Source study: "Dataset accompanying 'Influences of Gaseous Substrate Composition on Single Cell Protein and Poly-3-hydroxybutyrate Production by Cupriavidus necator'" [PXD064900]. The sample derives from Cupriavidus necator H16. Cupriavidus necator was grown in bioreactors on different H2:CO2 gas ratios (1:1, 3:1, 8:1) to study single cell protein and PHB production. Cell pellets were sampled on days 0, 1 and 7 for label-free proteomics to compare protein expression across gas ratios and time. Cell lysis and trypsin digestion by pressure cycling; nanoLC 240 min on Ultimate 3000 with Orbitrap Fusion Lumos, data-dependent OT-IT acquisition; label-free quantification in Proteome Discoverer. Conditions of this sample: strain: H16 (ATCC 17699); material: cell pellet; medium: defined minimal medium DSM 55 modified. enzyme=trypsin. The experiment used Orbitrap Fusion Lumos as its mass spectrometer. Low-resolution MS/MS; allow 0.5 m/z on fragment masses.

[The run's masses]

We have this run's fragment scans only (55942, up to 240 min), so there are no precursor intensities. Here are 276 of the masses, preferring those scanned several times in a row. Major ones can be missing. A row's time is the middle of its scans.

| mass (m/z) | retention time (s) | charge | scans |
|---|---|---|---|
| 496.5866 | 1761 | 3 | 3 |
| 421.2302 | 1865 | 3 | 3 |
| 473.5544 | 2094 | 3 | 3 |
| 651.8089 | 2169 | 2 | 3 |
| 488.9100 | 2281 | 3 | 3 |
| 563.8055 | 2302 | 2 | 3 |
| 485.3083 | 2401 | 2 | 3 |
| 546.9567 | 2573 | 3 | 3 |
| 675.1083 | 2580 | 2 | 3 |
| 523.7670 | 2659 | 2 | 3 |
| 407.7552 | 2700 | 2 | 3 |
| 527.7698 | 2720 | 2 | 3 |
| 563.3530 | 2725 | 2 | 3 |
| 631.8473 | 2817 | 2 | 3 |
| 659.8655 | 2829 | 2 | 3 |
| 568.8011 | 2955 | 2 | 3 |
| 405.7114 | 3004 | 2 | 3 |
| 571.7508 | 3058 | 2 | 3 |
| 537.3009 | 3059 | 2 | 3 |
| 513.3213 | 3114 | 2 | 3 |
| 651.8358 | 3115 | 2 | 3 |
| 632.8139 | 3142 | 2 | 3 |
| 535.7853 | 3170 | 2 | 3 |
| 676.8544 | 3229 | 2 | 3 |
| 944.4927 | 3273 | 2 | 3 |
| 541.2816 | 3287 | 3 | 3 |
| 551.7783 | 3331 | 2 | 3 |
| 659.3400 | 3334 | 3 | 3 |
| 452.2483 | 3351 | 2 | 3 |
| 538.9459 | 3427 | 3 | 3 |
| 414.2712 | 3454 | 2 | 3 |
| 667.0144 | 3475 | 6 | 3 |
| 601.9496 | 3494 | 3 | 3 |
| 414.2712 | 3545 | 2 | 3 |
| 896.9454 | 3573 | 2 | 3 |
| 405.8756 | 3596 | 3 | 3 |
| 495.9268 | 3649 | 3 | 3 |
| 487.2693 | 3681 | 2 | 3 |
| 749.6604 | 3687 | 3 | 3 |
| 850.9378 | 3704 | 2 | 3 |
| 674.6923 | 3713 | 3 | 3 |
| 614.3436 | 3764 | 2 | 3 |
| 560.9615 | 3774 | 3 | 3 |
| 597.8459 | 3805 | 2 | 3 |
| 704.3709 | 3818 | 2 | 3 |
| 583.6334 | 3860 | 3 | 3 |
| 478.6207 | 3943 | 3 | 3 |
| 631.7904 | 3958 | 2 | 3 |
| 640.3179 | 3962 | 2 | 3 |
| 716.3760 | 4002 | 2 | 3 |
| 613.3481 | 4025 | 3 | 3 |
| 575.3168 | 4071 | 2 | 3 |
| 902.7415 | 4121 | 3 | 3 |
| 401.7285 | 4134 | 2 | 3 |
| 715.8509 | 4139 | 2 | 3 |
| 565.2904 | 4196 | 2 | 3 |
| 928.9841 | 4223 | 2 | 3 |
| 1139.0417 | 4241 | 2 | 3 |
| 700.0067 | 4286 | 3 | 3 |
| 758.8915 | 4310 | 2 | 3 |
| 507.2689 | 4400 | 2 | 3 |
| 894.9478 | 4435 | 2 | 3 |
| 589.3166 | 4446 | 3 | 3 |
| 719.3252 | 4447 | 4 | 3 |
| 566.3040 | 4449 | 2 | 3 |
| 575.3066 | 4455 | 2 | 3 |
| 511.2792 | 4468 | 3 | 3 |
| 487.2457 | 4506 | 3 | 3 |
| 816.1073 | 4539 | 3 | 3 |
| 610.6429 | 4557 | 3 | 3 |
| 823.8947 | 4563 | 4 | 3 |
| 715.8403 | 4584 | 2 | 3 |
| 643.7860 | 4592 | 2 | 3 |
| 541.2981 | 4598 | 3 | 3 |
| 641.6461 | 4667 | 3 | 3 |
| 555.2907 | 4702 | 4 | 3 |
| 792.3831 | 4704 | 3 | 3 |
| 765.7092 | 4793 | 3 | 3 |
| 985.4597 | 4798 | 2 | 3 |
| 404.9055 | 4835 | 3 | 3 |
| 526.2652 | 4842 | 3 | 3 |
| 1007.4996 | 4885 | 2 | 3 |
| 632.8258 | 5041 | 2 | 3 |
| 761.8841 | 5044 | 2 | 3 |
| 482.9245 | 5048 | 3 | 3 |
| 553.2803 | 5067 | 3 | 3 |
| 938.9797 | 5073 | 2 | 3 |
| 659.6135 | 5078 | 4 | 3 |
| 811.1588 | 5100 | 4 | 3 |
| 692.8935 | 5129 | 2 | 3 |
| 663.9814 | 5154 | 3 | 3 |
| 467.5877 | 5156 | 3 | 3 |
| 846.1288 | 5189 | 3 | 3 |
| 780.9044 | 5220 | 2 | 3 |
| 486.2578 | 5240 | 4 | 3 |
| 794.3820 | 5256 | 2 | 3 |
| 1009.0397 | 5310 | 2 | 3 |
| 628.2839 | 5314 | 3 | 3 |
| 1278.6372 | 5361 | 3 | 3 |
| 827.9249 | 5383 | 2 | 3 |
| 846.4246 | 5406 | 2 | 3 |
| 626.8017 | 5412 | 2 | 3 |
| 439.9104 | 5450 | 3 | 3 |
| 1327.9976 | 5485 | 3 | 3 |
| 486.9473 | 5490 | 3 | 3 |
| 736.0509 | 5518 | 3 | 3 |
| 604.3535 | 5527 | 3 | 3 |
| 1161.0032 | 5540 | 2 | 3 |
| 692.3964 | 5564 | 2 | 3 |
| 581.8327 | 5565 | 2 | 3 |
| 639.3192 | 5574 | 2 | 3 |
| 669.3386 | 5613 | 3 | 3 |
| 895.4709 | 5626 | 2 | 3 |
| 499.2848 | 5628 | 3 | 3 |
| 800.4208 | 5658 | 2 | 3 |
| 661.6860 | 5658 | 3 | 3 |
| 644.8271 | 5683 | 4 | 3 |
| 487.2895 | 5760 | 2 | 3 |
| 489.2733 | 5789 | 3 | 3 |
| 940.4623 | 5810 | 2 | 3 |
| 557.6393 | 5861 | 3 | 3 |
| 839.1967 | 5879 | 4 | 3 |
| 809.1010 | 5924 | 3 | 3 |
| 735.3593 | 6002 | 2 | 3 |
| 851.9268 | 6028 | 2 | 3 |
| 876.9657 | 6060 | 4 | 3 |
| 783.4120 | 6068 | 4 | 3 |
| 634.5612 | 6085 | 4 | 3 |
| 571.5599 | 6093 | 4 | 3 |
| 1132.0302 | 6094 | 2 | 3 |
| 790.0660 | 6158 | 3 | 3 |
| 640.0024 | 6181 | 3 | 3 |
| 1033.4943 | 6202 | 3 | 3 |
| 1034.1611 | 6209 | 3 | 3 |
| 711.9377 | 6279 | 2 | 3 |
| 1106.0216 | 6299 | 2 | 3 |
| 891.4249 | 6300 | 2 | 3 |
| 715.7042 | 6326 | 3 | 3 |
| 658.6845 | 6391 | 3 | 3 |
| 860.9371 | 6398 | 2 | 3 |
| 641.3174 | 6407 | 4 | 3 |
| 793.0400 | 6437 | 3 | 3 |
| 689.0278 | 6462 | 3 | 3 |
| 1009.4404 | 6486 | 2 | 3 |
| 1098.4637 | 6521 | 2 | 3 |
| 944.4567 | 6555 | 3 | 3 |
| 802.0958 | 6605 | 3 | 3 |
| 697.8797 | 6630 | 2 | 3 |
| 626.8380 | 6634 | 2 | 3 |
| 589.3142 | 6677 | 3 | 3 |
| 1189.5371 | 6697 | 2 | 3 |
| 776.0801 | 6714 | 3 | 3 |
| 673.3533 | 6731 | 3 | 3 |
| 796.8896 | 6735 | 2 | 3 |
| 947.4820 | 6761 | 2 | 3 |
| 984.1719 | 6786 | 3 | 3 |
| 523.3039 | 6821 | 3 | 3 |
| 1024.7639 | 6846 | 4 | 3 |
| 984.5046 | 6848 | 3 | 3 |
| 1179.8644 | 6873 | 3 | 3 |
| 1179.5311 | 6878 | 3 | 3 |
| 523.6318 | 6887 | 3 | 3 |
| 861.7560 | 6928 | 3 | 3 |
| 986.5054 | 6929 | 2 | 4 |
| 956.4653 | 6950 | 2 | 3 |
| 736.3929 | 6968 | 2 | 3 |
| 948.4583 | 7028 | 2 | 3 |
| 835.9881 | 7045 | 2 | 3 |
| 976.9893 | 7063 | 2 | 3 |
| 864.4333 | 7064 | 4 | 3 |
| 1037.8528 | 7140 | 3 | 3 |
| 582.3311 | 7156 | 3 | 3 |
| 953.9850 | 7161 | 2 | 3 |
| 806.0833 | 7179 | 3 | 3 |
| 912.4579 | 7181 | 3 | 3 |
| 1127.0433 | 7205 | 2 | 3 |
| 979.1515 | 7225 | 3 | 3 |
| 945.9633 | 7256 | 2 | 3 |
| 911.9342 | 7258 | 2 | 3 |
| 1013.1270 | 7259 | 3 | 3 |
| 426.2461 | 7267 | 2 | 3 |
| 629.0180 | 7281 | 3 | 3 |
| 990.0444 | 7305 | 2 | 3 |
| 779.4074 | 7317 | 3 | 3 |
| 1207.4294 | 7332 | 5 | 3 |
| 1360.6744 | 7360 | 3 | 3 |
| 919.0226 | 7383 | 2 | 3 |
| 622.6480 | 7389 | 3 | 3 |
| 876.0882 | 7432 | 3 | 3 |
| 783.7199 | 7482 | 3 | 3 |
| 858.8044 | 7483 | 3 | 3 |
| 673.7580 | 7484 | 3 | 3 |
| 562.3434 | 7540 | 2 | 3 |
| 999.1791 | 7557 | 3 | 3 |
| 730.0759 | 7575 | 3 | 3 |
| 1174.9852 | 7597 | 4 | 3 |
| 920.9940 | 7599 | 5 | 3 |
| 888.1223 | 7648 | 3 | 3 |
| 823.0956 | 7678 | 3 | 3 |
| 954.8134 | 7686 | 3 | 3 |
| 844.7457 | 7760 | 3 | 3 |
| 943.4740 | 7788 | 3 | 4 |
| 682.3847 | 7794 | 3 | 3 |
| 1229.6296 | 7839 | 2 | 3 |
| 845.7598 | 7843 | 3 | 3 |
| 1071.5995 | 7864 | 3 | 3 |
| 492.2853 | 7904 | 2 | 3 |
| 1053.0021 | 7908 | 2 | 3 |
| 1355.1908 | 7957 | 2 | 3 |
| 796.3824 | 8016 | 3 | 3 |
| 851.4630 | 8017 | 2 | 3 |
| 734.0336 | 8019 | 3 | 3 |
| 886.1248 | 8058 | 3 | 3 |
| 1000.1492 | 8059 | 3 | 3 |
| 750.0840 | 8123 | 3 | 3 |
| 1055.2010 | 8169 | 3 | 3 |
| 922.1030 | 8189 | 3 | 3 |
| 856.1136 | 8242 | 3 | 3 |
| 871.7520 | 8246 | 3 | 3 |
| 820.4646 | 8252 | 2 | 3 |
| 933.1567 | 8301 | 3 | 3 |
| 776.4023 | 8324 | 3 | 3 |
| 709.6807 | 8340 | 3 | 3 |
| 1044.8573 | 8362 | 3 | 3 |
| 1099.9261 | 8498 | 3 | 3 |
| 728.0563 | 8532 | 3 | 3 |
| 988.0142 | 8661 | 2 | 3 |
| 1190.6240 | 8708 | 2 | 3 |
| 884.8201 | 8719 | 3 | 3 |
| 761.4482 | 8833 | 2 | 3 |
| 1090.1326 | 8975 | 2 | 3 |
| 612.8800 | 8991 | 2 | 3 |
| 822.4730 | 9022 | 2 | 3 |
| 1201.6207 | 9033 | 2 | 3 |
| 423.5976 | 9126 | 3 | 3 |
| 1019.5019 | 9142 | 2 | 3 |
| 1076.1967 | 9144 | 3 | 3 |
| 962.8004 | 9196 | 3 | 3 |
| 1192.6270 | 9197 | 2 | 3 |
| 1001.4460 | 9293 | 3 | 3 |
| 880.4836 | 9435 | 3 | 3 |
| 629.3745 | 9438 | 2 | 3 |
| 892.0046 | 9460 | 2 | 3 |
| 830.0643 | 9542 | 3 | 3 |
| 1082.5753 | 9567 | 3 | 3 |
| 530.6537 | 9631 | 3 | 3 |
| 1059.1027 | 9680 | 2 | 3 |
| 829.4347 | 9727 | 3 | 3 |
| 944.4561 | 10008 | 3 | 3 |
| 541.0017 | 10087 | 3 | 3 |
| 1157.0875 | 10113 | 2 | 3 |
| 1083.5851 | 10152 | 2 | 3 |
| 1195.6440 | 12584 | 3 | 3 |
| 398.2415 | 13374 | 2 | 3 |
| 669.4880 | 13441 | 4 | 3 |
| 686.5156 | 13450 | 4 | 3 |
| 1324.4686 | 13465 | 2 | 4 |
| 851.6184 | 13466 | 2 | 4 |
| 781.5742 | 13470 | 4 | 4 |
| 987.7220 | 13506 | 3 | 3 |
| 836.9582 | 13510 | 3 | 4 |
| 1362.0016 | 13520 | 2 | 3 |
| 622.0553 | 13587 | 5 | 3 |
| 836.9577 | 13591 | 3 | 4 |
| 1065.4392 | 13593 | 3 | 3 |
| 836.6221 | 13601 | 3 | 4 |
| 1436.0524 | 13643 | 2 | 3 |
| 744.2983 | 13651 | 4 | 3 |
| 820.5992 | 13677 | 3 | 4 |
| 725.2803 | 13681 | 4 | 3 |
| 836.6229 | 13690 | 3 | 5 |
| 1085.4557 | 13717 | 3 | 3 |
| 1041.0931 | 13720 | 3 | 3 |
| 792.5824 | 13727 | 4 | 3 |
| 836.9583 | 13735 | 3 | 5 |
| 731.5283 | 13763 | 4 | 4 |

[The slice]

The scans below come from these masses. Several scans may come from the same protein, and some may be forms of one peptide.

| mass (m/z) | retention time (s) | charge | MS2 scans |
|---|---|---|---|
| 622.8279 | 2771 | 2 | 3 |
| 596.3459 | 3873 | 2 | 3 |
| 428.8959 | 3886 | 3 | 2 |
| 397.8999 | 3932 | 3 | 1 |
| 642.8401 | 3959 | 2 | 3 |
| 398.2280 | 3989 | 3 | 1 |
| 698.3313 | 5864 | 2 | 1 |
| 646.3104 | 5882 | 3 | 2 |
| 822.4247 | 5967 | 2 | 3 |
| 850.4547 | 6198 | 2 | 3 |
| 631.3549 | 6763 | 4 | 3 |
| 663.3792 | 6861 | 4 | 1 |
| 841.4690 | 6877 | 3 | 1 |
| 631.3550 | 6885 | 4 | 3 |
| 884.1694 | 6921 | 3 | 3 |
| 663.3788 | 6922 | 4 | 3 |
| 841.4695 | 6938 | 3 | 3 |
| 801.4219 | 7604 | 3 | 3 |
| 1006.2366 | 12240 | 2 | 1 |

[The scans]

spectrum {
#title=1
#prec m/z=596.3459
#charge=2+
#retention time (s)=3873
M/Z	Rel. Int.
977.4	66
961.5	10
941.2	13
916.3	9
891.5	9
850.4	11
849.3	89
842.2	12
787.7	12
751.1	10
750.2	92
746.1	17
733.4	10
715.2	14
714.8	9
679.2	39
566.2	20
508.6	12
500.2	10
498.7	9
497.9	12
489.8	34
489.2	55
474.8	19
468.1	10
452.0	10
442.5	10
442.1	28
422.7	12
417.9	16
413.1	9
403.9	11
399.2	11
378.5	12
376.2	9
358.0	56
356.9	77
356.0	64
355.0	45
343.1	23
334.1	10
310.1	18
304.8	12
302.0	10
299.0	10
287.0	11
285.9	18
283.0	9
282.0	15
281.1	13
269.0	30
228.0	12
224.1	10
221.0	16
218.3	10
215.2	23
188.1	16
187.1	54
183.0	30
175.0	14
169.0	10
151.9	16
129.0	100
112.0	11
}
Interpretation: TIKVAINGYGR, probability 0.99
Protein: Glyceraldehyde-3-phosphate dehydrogenase, chromosomal (cbbGC, P50321) (or a close relative)
Annotation: 175.0: y1, 187.1: a2, 343.1: b3, 442.1: b4, 452.0: y4, 489.2: y9(2+), 566.2: y5, 679.2: y6, 750.2: y7, 751.1: y7+i, 849.3: y8, 850.4: y8+i, 977.4: y9

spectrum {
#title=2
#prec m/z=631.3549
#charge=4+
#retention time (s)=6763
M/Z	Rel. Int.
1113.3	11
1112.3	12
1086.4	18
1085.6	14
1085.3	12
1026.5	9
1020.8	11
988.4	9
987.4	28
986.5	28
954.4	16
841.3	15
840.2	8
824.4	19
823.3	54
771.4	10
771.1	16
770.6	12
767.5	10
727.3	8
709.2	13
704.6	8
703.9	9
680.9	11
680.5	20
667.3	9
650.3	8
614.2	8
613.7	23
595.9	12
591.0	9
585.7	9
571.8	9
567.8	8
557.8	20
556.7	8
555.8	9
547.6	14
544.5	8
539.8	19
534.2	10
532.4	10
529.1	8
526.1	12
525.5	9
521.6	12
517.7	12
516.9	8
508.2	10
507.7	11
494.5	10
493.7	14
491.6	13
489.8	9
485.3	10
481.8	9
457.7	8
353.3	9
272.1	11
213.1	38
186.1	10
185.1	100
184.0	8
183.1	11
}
Interpretation: VIISAPGGKDVDATIVYGVNHGVLK, probability 0.90
Protein: Glyceraldehyde-3-phosphate dehydrogenase, chromosomal (cbbGC, P50321) (or a close relative)
Annotation: 185.1: a2, 213.1: b2, 650.3: y12(2+) or y6-17, 667.3: y6, 823.3: y8 or b9, 986.5: y9, 1085.6: y10

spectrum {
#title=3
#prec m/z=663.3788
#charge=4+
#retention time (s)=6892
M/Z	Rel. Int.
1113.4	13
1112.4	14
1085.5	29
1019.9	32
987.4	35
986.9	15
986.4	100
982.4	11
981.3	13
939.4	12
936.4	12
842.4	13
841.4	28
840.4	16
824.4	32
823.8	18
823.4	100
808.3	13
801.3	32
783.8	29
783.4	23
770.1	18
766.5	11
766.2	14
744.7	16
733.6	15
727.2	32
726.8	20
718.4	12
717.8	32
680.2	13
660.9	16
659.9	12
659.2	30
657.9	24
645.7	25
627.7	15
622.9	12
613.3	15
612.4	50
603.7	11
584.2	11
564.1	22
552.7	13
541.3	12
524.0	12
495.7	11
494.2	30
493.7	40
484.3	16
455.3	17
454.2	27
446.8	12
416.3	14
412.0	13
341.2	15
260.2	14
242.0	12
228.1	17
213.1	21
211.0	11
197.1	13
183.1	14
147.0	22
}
Relative to scan 2, this peptide measures about 128.10 Da heavier. Recurring here: scan 2's y9 and y10. Shifted by that mass: that scan's b2 to 341.2 (b3 here).
Interpretation: KVIISAPGGKDVDATIVYGVNHGVLK, probability 0.99
Protein: Glyceraldehyde-3-phosphate dehydrogenase, chromosomal (cbbGC, P50321) (or a close relative)
Annotation: 147.0: y1, 211.0: b2-17, 228.1: b2, 242.0: y2-18, 260.2: y2, 341.2: b3, 416.3: y4, 454.2: b4, 493.7: y9(2+), 541.3: b5, 612.4: b6, 613.3: b6+i, 659.2: precursor-18(4+), 717.8: b15-18(2+), 727.2: b15(2+), 766.5: y7 or b8, 783.4: b16(2+), 823.4: y8 or b9, 841.4: y16-18(2+) or y25(3+), 986.4: y9, 1019.9: y20(2+), 1085.5: y10

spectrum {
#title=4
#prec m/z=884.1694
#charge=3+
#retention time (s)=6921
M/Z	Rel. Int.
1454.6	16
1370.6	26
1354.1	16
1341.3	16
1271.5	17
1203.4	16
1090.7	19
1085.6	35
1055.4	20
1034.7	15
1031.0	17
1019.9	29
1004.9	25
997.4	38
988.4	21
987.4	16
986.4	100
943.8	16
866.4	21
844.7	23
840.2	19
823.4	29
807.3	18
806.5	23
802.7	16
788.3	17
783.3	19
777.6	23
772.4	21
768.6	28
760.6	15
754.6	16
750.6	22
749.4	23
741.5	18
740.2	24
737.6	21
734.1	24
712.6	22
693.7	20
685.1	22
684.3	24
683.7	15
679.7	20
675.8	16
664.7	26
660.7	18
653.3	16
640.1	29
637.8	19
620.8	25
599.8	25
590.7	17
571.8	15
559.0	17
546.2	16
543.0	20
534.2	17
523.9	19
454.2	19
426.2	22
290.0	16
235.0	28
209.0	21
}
The same neutral mass as scan 3, at another charge and at about the same time. Shared peaks include that scan's b4, b16(2+), y9, y10 and y20(2+).
Interpretation: KVIISAPGGKDVDATIVYGVNHGVLK, probability 0.90
Protein: Glyceraldehyde-3-phosphate dehydrogenase, chromosomal (cbbGC, P50321) (or a close relative)
Annotation: 426.2: a4, 454.2: b4, 599.8: y11(2+), 749.4: b8-17 or y7-17, 783.3: b16(2+), 823.4: y8 or b9, 986.4: y9, 987.4: y9+i, 1019.9: y20(2+), 1055.4: y21(2+), 1085.6: y10, 1370.6: y13

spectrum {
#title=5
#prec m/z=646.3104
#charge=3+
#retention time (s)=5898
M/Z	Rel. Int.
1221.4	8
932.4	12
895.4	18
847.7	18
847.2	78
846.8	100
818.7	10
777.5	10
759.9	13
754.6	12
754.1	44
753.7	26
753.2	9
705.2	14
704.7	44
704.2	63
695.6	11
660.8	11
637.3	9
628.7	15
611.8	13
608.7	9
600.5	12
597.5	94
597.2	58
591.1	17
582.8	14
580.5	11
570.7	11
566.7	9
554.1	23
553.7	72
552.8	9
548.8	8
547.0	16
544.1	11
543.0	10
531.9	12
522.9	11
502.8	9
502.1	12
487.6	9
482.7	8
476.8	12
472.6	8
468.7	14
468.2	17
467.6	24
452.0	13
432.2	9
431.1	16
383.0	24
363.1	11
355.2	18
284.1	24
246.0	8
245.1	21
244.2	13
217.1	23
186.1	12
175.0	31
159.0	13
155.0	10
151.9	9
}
Interpretation: FPGEVSVDGDAFRVNGDR, probability 0.99
Protein: Glyceraldehyde-3-phosphate dehydrogenase, chromosomal (cbbGC, P50321) (or a close relative)
Annotation: 175.0: y1, 217.1: a2, 245.1: b2, 284.1: b3-18, 431.1: b4, 502.1: b10(2+) or a5, 553.7: y10(2+), 597.5: y17(3+), 611.8: y11(2+) or b12(2+), 660.8: y12(2+), 704.2: y13(2+), 754.1: y14(2+), 818.7: y15(2+), 846.8: y16(2+), 895.4: y17(2+), 1221.4: y11 or b12

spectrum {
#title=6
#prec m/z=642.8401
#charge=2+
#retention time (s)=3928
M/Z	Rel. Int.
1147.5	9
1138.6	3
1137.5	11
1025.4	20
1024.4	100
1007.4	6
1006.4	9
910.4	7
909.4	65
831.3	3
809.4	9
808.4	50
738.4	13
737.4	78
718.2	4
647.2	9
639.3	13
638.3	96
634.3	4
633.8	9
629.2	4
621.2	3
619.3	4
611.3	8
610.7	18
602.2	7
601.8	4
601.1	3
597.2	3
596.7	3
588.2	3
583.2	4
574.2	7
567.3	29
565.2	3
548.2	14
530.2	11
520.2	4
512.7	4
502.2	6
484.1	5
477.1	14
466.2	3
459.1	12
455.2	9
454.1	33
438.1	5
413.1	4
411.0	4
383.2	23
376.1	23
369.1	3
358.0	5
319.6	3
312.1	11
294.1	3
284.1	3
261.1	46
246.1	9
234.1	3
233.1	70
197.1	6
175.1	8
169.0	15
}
Interpretation: M(+15.99)LDTAVALAHAR, probability 0.99
Protein: Glyceraldehyde-3-phosphate dehydrogenase, chromosomal (cbbGC, P50321) (or a close relative)
Annotation: 175.1: y1, 233.1: a2, 246.1: y2, 261.1: b2, 319.6: y6(2+), 358.0: b3-18, 369.1: y7(2+), 376.1: b3, 383.2: y3, 454.1: y4, 455.2: y4+i, 459.1: b4-18, 477.1: b4, 512.7: y10(2+), 520.2: a5, 530.2: b5-18, 548.2: b5, 567.3: y5, 619.3: a6, 629.2: b6-18, 633.8: precursor-18(2+), 638.3: y6, 639.3: y6+i, 647.2: b6, 718.2: b7, 737.4: y7, 738.4: y7+i, 808.4: y8, 809.4: y8+i, 831.3: b8, 909.4: y9, 910.4: y9+i, 1006.4: y10-18, 1024.4: y10, 1025.4: y10+i, 1137.5: y11, 1138.6: y11+i

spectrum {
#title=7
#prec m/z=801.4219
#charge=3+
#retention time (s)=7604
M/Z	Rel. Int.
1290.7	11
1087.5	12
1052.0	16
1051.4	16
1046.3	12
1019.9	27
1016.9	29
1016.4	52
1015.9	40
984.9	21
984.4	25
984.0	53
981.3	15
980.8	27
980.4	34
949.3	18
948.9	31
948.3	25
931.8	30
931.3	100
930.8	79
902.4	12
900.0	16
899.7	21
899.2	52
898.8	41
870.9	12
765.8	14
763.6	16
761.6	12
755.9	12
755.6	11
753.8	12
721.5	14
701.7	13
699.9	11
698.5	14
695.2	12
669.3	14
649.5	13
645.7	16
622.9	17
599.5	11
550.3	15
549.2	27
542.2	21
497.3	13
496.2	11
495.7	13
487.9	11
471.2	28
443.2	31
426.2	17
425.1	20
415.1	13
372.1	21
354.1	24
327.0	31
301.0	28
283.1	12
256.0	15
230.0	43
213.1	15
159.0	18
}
Interpretation: TGAAAAVGLVM(+15.99)PELDGRLDGFAVR, probability 0.90
Protein: Glyceraldehyde-3-phosphate dehydrogenase, chromosomal (cbbGC, P50321) (or a close relative)
Annotation: 159.0: b2, 230.0: b3, 283.1: b4-18, 301.0: b4, 327.0: y3-18, 354.1: b5-18, 372.1: b5, 415.1: a6, 425.1: b6-18, 443.2: b6, 495.7: y9(2+), 542.2: b7, 549.2: y5, 649.5: b14(2+), 902.4: y16(2+), 931.3: y17(2+), 980.4: y18(2+), 1016.4: y19(2+), 1052.0: y20(2+), 1087.5: y10-18 or y21(2+)

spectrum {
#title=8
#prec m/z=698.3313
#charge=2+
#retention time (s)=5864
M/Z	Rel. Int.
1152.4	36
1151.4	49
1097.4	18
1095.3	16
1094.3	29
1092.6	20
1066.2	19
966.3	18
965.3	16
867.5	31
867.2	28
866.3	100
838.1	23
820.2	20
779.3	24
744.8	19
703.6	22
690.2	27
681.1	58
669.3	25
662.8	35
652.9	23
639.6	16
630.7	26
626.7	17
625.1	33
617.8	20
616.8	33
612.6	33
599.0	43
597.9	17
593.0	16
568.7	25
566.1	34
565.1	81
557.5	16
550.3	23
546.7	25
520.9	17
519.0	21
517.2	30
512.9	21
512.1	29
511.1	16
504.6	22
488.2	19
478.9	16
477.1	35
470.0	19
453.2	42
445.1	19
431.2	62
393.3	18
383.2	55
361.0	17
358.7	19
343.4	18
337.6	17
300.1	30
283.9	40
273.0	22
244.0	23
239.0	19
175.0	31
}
Against scan 5, this peptide measures about 541.26 Da lighter. Recurring here: scan 5's b4 and y1. Moved by the same mass, divided by the ion's charge: scan 5's y17(2+) to 625.1 (y12(2+) here).
Interpretation: FPGEVSVDGDAFR, probability 0.99
Protein: Glyceraldehyde-3-phosphate dehydrogenase, chromosomal (cbbGC, P50321) (or a close relative)
Annotation: 175.0: y1, 283.9: b3-18, 431.2: b4, 512.1: b5-18, 565.1: y5, 566.1: y5+i, 625.1: y12(2+), 779.3: y7, 866.3: y8, 867.2: y8+i, 965.3: y9, 1094.3: y10, 1095.3: y10+i, 1151.4: y11, 1152.4: y11+i

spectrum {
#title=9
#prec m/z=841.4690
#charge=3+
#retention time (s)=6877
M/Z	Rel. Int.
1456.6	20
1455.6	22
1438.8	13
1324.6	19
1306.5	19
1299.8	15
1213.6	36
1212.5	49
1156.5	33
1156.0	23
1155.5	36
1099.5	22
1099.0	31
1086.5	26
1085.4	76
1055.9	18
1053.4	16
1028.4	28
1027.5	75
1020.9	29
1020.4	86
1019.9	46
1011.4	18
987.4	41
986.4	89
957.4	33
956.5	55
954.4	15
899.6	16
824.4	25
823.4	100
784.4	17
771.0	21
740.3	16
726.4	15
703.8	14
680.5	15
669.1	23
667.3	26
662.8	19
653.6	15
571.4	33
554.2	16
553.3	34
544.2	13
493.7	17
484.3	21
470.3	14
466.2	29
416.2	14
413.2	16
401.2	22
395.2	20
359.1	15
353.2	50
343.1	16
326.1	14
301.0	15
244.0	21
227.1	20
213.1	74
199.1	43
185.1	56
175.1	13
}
The same neutral mass as scan 2, in a different charge state, but 2 min later. Recurring here: scan 2's b2, y6, y9 and y10.
Interpretation: VIISAPGGKDVDATIVYGVNHGVLK, probability 0.99
Protein: Glyceraldehyde-3-phosphate dehydrogenase, chromosomal (cbbGC, P50321) (or a close relative)
Annotation: 185.1: a2, 213.1: b2, 326.1: b3, 359.1: y3, 395.2: b4-18, 413.2: b4, 416.2: y4, 466.2: b5-18, 484.3: b5, 493.7: y9(2+), 553.3: y5, 554.2: y5+i, 662.8: b14(2+), 667.3: y6, 680.5: y20(3+), 771.0: y23(3+), 823.4: y8 or b9, 986.4: y9, 987.4: y9+i, 1020.4: y20(2+), 1055.9: y21(2+), 1085.4: y10, 1086.5: y10+i, 1099.0: y22(2+), 1155.5: y23(2+), 1212.5: y24(2+), 1299.8: y12, 1324.6: b14

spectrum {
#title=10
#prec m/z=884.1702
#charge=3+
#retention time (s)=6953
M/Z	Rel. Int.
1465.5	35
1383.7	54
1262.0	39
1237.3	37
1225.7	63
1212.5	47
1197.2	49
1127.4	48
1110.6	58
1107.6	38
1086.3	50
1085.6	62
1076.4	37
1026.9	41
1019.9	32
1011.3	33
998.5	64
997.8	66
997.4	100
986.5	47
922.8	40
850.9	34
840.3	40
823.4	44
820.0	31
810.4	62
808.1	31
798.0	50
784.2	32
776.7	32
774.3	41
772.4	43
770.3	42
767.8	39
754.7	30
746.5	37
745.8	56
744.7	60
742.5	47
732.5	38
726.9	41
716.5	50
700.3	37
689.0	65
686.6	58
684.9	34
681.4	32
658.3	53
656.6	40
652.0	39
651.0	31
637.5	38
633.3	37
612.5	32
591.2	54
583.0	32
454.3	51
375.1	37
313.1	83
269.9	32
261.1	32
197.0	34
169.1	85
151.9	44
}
The same precursor as scan 4. Shared peaks include scan 4's b4, y9, y10 and y20(2+).
Interpretation: KVIISAPGGKDVDATIVYGVNHGVLK, probability 0.90
Protein: Glyceraldehyde-3-phosphate dehydrogenase, chromosomal (cbbGC, P50321) (or a close relative)
Annotation: 313.1: a3, 454.3: b4, 612.5: b6, 700.3: b21(3+), 726.9: b15(2+), 798.0: b24(3+), 823.4: y8 or b9, 850.9: y16(2+), 986.5: y9, 1019.9: y20(2+), 1085.6: y10, 1212.5: y24(2+), 1262.0: y25(2+)

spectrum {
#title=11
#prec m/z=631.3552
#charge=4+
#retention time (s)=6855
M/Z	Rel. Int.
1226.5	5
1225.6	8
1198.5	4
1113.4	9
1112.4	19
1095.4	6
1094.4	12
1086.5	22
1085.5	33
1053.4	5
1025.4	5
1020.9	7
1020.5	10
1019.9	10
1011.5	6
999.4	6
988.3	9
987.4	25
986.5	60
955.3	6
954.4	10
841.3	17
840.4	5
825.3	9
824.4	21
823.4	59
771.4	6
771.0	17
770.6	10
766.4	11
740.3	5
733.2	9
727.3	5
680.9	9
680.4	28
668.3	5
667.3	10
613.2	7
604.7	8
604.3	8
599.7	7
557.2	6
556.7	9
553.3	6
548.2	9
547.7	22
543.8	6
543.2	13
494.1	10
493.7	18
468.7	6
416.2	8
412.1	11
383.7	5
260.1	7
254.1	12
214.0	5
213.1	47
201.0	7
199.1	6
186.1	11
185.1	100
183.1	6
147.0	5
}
The same precursor as scan 2, but 2 min later. Recurring here: that scan's b2, y6, y9 and y10.
Interpretation: VIISAPGGKDVDATIVYGVNHGVLK, probability 0.99
Protein: Glyceraldehyde-3-phosphate dehydrogenase, chromosomal (cbbGC, P50321) (or a close relative)
Annotation: 147.0: y1, 185.1: a2, 213.1: b2, 260.1: y2, 383.7: y7(2+), 412.1: b9(2+) or y8(2+), 416.2: y4, 493.7: y9(2+), 543.2: y10(2+), 553.3: y5, 599.7: y11(2+), 667.3: y6, 668.3: y6+i, 680.4: y20(3+), 733.2: y22(3+), 766.4: y7, 771.0: y23(3+), 823.4: y8 or b9, 841.3: b17-18(2+) or y16-18(2+), 986.5: y9, 987.4: y9+i, 1019.9: y20(2+), 1085.5: y10, 1086.5: y10+i, 1198.5: y11

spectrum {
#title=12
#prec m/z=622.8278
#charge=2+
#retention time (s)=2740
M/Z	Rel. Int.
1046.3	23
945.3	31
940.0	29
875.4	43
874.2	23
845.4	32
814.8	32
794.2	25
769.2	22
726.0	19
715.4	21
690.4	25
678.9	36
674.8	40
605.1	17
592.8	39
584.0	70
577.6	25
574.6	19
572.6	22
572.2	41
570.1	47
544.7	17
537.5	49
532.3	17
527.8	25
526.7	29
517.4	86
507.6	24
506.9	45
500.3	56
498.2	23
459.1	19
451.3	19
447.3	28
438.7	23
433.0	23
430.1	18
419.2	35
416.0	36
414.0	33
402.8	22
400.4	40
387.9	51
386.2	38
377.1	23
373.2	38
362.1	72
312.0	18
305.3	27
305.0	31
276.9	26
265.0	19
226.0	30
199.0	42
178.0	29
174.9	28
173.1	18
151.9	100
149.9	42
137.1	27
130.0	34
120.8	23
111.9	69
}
Interpretation: TPTAEVINNTGK, probability 0.90
Protein: Hemagglutinin (H16_B0179, Q0K4U4)
Annotation: 199.0: b2, 305.0: y3, 373.2: y7(2+), 419.2: y4, 500.3: b5, 572.6: y11(2+), 945.3: y9, 1046.3: y10

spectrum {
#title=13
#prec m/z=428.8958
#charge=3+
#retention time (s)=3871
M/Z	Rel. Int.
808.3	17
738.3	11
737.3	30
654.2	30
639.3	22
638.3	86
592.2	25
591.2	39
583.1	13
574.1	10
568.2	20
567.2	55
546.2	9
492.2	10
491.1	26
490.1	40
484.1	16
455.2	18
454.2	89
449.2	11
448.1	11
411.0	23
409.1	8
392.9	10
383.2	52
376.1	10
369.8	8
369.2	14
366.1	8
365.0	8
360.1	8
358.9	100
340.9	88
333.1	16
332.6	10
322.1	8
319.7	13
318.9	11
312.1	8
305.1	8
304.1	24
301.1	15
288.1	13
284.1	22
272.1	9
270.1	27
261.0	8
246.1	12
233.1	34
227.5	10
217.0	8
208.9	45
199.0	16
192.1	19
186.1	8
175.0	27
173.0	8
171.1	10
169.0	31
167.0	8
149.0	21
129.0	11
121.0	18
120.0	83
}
Same neutral mass as scan 6, in a different charge state. The peaks in common include scan 6's y3, y4, y5, y6, y6(2+), y7, y7(2+) and y8.
Interpretation: M(+15.99)LDTAVALAHAR, probability 0.99
Protein: Glyceraldehyde-3-phosphate dehydrogenase, chromosomal (cbbGC, P50321) (or a close relative)
Annotation: 120.0: a1, 175.0: y1, 192.1: y3(2+), 233.1: a2, 246.1: y2, 261.0: b2, 319.7: y6(2+), 366.1: y3-17, 369.2: y7(2+), 376.1: b3, 383.2: y3, 449.2: a4, 454.2: y4, 567.2: y5, 568.2: y5+i, 638.3: y6, 639.3: y6+i, 737.3: y7, 738.3: y7+i, 808.3: y8

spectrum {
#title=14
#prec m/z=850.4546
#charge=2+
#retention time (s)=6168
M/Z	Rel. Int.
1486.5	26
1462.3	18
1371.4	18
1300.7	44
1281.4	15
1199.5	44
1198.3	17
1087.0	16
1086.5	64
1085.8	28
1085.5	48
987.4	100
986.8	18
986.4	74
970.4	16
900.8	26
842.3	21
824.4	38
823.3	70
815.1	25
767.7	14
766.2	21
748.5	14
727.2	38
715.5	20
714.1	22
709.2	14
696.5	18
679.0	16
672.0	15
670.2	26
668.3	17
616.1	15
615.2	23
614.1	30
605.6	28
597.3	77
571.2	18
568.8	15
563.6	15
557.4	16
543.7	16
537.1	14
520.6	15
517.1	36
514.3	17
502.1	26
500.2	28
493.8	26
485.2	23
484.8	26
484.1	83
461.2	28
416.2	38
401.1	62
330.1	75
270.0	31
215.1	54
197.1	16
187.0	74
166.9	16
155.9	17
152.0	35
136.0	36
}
Relative to scan 9, this peptide measures about 822.49 Da lighter. Recurring here: that scan's y4, y9, y9(2+) and y10. Shifted by that mass: that scan's b14 to 502.1 (b5 here).
Interpretation: DVDATIVYGVNHGVLK, probability 0.99
Protein: Glyceraldehyde-3-phosphate dehydrogenase, chromosomal (cbbGC, P50321) (or a close relative)
Annotation: 136.0: immonium Y, 187.0: a2, 197.1: b2-18, 215.1: b2, 330.1: b3, 401.1: b4, 416.2: y4, 484.1: b5-18, 493.8: y9(2+), 502.1: b5, 597.3: b6-18, 696.5: b7-18, 714.1: b7, 748.5: y7-18, 766.2: y7, 823.3: y8, 824.4: y8+i, 986.4: y9, 1085.5: y10

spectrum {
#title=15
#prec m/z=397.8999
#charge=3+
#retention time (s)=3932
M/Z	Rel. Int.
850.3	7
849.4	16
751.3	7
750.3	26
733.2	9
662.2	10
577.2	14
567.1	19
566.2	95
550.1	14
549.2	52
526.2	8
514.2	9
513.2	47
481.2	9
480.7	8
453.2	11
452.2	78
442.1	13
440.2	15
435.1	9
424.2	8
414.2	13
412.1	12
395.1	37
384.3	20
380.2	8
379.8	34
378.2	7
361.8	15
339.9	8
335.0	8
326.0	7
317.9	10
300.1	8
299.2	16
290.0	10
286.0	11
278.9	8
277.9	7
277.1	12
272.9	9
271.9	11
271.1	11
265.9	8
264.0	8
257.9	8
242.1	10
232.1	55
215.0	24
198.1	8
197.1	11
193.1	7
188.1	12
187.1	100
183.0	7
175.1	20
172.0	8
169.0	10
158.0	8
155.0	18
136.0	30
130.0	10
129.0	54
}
Same neutral mass as scan 1, at another charge. The peaks in common include that scan's b4, y1, y4, y5, y7 and y8.
Interpretation: TIKVAINGYGR, probability 0.99
Protein: Glyceraldehyde-3-phosphate dehydrogenase, chromosomal (cbbGC, P50321) (or a close relative)
Annotation: 136.0: immonium Y, 158.0: y1-17, 172.0: b3(2+), 175.1: y1, 187.1: a2, 215.0: b2, 232.1: y2, 361.8: b7-18(2+), 378.2: y3-17, 395.1: y3, 414.2: a4, 424.2: b4-18, 435.1: y4-17, 442.1: b4, 452.2: y4, 453.2: y4+i, 513.2: b5, 514.2: b5+i, 566.2: y5, 567.1: y5+i, 662.2: y6-17, 750.3: y7, 751.3: y7+i, 849.4: y8, 850.3: y8+i

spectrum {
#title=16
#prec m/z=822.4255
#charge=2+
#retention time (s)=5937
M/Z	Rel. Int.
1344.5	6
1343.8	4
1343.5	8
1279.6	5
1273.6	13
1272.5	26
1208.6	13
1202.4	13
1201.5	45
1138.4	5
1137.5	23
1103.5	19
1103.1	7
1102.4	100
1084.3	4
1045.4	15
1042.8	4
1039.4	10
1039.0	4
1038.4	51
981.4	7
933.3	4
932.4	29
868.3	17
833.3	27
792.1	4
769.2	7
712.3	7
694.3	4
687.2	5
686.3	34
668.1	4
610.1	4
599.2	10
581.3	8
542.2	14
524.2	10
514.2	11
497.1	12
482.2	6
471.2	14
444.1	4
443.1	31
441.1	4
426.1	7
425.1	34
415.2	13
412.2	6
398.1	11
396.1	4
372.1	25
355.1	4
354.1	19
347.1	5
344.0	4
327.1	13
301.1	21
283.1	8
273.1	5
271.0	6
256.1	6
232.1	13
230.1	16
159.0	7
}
Against scan 7, the neutral mass is about 758.41 Da lighter. Shared peaks include scan 7's b2, b3, b4, b5, b6 and b7.
Interpretation: TGAAAAVGLVM(+15.99)PELDGR, probability 0.99
Protein: Glyceraldehyde-3-phosphate dehydrogenase, chromosomal (cbbGC, P50321) (or a close relative)
Annotation: 159.0: b2, 230.1: b3, 232.1: y2, 273.1: a4, 283.1: b4-18, 301.1: b4, 344.0: a5, 347.1: y3, 354.1: b5-18, 355.1: b5-18+i, 372.1: b5, 415.2: a6, 425.1: b6-18, 443.1: b6, 444.1: b6+i, 514.2: a7, 524.2: b7-18, 542.2: b7, 581.3: b8-18, 599.2: b8, 686.3: y6, 687.2: y6+i, 694.3: b9-18, 712.3: b9, 833.3: y7, 932.4: y8, 933.3: y8+i, 1045.4: y9, 1102.4: y10, 1201.5: y11, 1202.4: y11+i, 1272.5: y12, 1273.6: y12+i, 1279.6: b14-18

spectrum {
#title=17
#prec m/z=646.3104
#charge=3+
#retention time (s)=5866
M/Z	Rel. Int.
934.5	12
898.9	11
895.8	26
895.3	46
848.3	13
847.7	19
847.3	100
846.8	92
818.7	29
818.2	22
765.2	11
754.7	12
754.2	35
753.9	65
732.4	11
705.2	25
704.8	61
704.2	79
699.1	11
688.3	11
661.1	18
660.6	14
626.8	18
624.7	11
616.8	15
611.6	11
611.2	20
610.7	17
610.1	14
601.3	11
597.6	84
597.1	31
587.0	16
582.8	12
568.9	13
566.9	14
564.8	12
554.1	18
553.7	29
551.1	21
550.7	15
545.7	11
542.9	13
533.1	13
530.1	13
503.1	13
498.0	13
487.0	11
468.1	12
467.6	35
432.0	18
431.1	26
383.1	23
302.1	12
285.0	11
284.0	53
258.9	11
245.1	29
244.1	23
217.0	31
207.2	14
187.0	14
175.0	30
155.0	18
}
The same precursor as scan 5. The peaks in common include scan 5's y1, y10(2+), y12(2+), y13(2+), y14(2+), y15(2+), y17(2+) and y17(3+).
Interpretation: FPGEVSVDGDAFRVNGDR, probability 0.99
Protein: Glyceraldehyde-3-phosphate dehydrogenase, chromosomal (cbbGC, P50321) (or a close relative)
Annotation: 175.0: y1, 217.0: a2, 245.1: b2, 284.0: b3-18, 302.1: b3, 431.1: b4, 467.6: y8(2+), 530.1: b5, 553.7: y10(2+), 597.6: y17(3+), 611.2: y11(2+) or b12(2+), 661.1: y12(2+), 704.2: y13(2+), 753.9: y14(2+), 818.7: y15(2+), 847.3: y16(2+), 895.3: y17(2+), 934.5: y8

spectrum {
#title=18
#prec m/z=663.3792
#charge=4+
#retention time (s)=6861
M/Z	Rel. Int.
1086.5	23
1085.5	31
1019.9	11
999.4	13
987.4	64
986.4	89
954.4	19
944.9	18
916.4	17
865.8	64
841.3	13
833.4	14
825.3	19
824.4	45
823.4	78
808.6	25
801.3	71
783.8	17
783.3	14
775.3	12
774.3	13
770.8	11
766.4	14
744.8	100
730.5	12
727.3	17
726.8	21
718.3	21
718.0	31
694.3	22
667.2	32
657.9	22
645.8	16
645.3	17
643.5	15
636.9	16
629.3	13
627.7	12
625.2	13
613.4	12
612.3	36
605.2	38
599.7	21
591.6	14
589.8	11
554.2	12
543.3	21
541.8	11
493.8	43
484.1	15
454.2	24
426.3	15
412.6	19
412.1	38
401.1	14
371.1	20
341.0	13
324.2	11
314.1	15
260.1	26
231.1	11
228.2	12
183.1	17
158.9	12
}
The same neutral mass as scan 10, at another charge, but 2 min earlier. Shared peaks include that scan's b4, b6, b15(2+), y9, y10 and y20(2+).
Interpretation: KVIISAPGGKDVDATIVYGVNHGVLK, probability 0.99
Protein: Glyceraldehyde-3-phosphate dehydrogenase, chromosomal (cbbGC, P50321) (or a close relative)
Annotation: 260.1: y2, 324.2: b3-17, 412.1: b9(2+) or y8(2+), 454.2: b4, 493.8: y9(2+), 543.3: y10(2+), 612.3: b6, 613.4: b6+i, 667.2: y6, 718.0: b15-18(2+), 726.8: b15(2+), 766.4: y7 or b8, 774.3: b16-18(2+), 783.3: b16(2+), 808.6: y24(3+), 823.4: y8 or b9, 986.4: y9, 987.4: y9+i, 1019.9: y20(2+), 1085.5: y10, 1086.5: y10+i

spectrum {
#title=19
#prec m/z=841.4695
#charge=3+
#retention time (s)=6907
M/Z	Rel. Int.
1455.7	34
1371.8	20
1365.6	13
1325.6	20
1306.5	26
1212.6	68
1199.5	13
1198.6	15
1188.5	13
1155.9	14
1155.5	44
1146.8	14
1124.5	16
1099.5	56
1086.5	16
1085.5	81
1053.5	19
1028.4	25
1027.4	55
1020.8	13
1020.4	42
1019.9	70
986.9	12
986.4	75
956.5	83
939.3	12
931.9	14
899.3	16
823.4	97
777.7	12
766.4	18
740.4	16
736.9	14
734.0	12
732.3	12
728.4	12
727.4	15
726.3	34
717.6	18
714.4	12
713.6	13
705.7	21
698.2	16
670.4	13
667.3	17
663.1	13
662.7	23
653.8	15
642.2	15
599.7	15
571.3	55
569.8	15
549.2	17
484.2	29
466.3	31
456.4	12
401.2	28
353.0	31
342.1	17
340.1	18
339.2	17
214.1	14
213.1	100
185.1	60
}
Same precursor as scan 9. The peaks in common include that scan's b5, b14(2+), y6, y9, y10, y22(2+), y23(2+) and y24(2+).
Interpretation: VIISAPGGKDVDATIVYGVNHGVLK, probability 0.90
Protein: Glyceraldehyde-3-phosphate dehydrogenase, chromosomal (cbbGC, P50321) (or a close relative)
Annotation: 185.1: a2, 213.1: b2, 342.1: y3-17, 466.3: b5-18, 484.2: b5, 599.7: y11(2+), 653.8: b14-18(2+), 662.7: b14(2+), 667.3: y6, 766.4: y7, 823.4: y8 or b9, 986.4: y9, 1019.9: y20(2+), 1085.5: y10, 1086.5: y10+i, 1099.5: y22(2+), 1155.5: y23(2+), 1188.5: b24(2+), 1198.6: y11, 1199.5: y11+i, 1212.6: y24(2+)

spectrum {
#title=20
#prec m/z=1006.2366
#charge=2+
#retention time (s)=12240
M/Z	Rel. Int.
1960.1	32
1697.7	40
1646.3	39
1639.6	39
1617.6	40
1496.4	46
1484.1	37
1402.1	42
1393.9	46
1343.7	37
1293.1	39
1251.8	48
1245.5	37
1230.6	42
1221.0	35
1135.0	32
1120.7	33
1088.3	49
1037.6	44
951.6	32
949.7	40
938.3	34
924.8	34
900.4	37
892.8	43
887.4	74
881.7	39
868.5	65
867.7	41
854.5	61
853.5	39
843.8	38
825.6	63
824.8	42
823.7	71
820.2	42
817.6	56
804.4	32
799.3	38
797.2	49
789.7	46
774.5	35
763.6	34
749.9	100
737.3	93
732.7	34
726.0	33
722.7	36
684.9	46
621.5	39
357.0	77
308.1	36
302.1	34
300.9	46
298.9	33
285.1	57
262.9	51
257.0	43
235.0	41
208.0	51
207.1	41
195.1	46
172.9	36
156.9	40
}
Interpretation: unidentified

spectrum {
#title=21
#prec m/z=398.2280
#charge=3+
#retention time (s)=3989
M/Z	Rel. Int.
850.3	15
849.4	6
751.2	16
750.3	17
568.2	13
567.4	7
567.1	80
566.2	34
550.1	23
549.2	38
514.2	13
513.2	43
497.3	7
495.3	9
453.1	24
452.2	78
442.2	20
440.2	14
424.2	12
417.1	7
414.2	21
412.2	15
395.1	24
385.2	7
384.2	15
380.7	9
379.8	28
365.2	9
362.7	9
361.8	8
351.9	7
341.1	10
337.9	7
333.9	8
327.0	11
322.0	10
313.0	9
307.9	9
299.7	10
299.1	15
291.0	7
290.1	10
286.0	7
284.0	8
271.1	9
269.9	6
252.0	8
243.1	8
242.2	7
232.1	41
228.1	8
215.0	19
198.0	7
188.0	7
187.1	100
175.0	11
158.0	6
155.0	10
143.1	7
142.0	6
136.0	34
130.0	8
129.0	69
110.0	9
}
Relative to scan 15, the neutral mass is about 0.98 Da heavier. Recurring here: that scan's b4, b5, y1, y2, y3 and y4.
Interpretation: TIKVAIN(+0.98)GYGR, probability 0.98
Protein: Glyceraldehyde-3-phosphate dehydrogenase, chromosomal (cbbGC, P50321) (or a close relative)
Annotation: 136.0: immonium Y, 158.0: y1-17, 175.0: y1, 187.1: a2, 215.0: b2 or y2-17, 232.1: y2, 284.0: y5(2+), 341.1: y6(2+), 395.1: y3, 414.2: a4, 424.2: b4-18, 442.2: b4, 452.2: y4, 453.1: y4+i, 513.2: b5, 514.2: b5+i, 567.1: y5, 850.3: y8

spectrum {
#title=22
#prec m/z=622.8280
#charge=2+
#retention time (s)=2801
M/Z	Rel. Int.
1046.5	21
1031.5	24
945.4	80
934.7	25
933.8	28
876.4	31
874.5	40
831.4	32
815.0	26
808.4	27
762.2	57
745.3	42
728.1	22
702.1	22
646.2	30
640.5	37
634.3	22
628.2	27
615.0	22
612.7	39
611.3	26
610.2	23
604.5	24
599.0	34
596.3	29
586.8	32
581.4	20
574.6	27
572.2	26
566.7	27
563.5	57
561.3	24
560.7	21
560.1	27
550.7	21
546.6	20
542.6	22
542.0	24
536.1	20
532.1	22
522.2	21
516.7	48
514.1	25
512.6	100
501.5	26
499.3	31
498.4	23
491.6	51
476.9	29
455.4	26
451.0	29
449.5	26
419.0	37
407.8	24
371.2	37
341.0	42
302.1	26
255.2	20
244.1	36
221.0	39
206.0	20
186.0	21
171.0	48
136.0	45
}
The same precursor as scan 12. Recurring here: scan 12's y4, y9, y10 and y11(2+).
Interpretation: TPTAEVINNTGK, probability 0.99
Protein: Hemagglutinin (H16_B0179, Q0K4U4)
Annotation: 171.0: a2, 186.0: y2-18, 371.2: b4, 419.0: y4, 572.2: y11(2+), 599.0: b6, 628.2: y6-18, 646.2: y6, 745.3: y7, 808.4: b8-18, 874.5: y8, 945.4: y9, 1046.5: y10

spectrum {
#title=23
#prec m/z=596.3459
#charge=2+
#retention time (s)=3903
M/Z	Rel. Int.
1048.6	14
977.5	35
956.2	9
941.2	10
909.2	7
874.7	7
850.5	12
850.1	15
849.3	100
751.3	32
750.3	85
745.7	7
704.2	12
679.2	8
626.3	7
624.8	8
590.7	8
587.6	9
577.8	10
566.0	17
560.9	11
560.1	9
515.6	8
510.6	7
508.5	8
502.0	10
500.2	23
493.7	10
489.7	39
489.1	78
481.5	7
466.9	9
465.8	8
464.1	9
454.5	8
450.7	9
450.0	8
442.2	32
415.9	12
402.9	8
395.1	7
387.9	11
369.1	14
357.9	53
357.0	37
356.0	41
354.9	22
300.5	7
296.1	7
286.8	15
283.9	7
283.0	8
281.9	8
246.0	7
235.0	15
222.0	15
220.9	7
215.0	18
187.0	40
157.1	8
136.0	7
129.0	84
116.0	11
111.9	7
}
The same precursor as scan 1. Shared peaks include scan 1's b4, y5, y6, y7, y8, y9 and y9(2+).
Interpretation: TIKVAINGYGR, probability 0.99
Protein: Glyceraldehyde-3-phosphate dehydrogenase, chromosomal (cbbGC, P50321) (or a close relative)
Annotation: 136.0: immonium Y, 157.1: y1-18, 187.0: a2, 215.0: b2, 395.1: y3, 442.2: b4, 489.1: y9(2+), 566.0: y5, 626.3: b6, 679.2: y6, 750.3: y7, 751.3: y7+i, 849.3: y8, 850.1: y8+i, 977.5: y9

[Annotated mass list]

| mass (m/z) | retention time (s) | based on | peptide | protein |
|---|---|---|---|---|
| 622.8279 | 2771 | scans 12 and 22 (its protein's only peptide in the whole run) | TPTAEVINNTGK | Hemagglutinin (Q0K4U4) (rests on one peptide) |
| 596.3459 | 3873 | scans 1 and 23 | TIKVAINGYGR | cbbGC (or a close relative) |
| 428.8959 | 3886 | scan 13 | M(+15.99)LDTAVALAHAR | cbbGC (or a close relative) |
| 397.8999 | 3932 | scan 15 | TIKVAINGYGR | cbbGC (or a close relative) |
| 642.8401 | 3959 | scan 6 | M(+15.99)LDTAVALAHAR | cbbGC (or a close relative) |
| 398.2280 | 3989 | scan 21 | TIKVAIN(+0.98)GYGR | cbbGC (or a close relative) |
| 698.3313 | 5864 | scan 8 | FPGEVSVDGDAFR | cbbGC (or a close relative) |
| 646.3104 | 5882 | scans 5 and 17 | FPGEVSVDGDAFRVNGDR | cbbGC (or a close relative) |
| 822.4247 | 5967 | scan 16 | TGAAAAVGLVM(+15.99)PELDGR | cbbGC (or a close relative) |
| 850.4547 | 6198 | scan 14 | DVDATIVYGVNHGVLK | cbbGC (or a close relative) |
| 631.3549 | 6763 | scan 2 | VIISAPGGKDVDATIVYGVNHGVLK | cbbGC (or a close relative) |
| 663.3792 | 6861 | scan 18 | KVIISAPGGKDVDATIVYGVNHGVLK | cbbGC (or a close relative) |
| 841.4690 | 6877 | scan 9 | VIISAPGGKDVDATIVYGVNHGVLK | cbbGC (or a close relative) |
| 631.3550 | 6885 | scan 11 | VIISAPGGKDVDATIVYGVNHGVLK | cbbGC (or a close relative) |
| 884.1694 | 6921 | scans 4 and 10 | KVIISAPGGKDVDATIVYGVNHGVLK | cbbGC (or a close relative) |
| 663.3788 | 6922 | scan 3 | KVIISAPGGKDVDATIVYGVNHGVLK | cbbGC (or a close relative) |
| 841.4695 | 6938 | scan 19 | VIISAPGGKDVDATIVYGVNHGVLK | cbbGC (or a close relative) |
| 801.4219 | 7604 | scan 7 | TGAAAAVGLVM(+15.99)PELDGRLDGFAVR | cbbGC (or a close relative) |
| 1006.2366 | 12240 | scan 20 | unlabelled | - |

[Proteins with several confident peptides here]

- Scans 1, 2, 3, 4, 5, 6, 7, 8, 9, 10, 11, 13, 14, 15, 16, 17, 18, 19, 21 and 23: 9 peptides of Glyceraldehyde-3-phosphate dehydrogenase, chromosomal (cbbGC, P50321). These scans cover residues 2-12, 57-74, 119-144, 213-236 and 325-336 of its 336 residues. Each could also come from a close relative.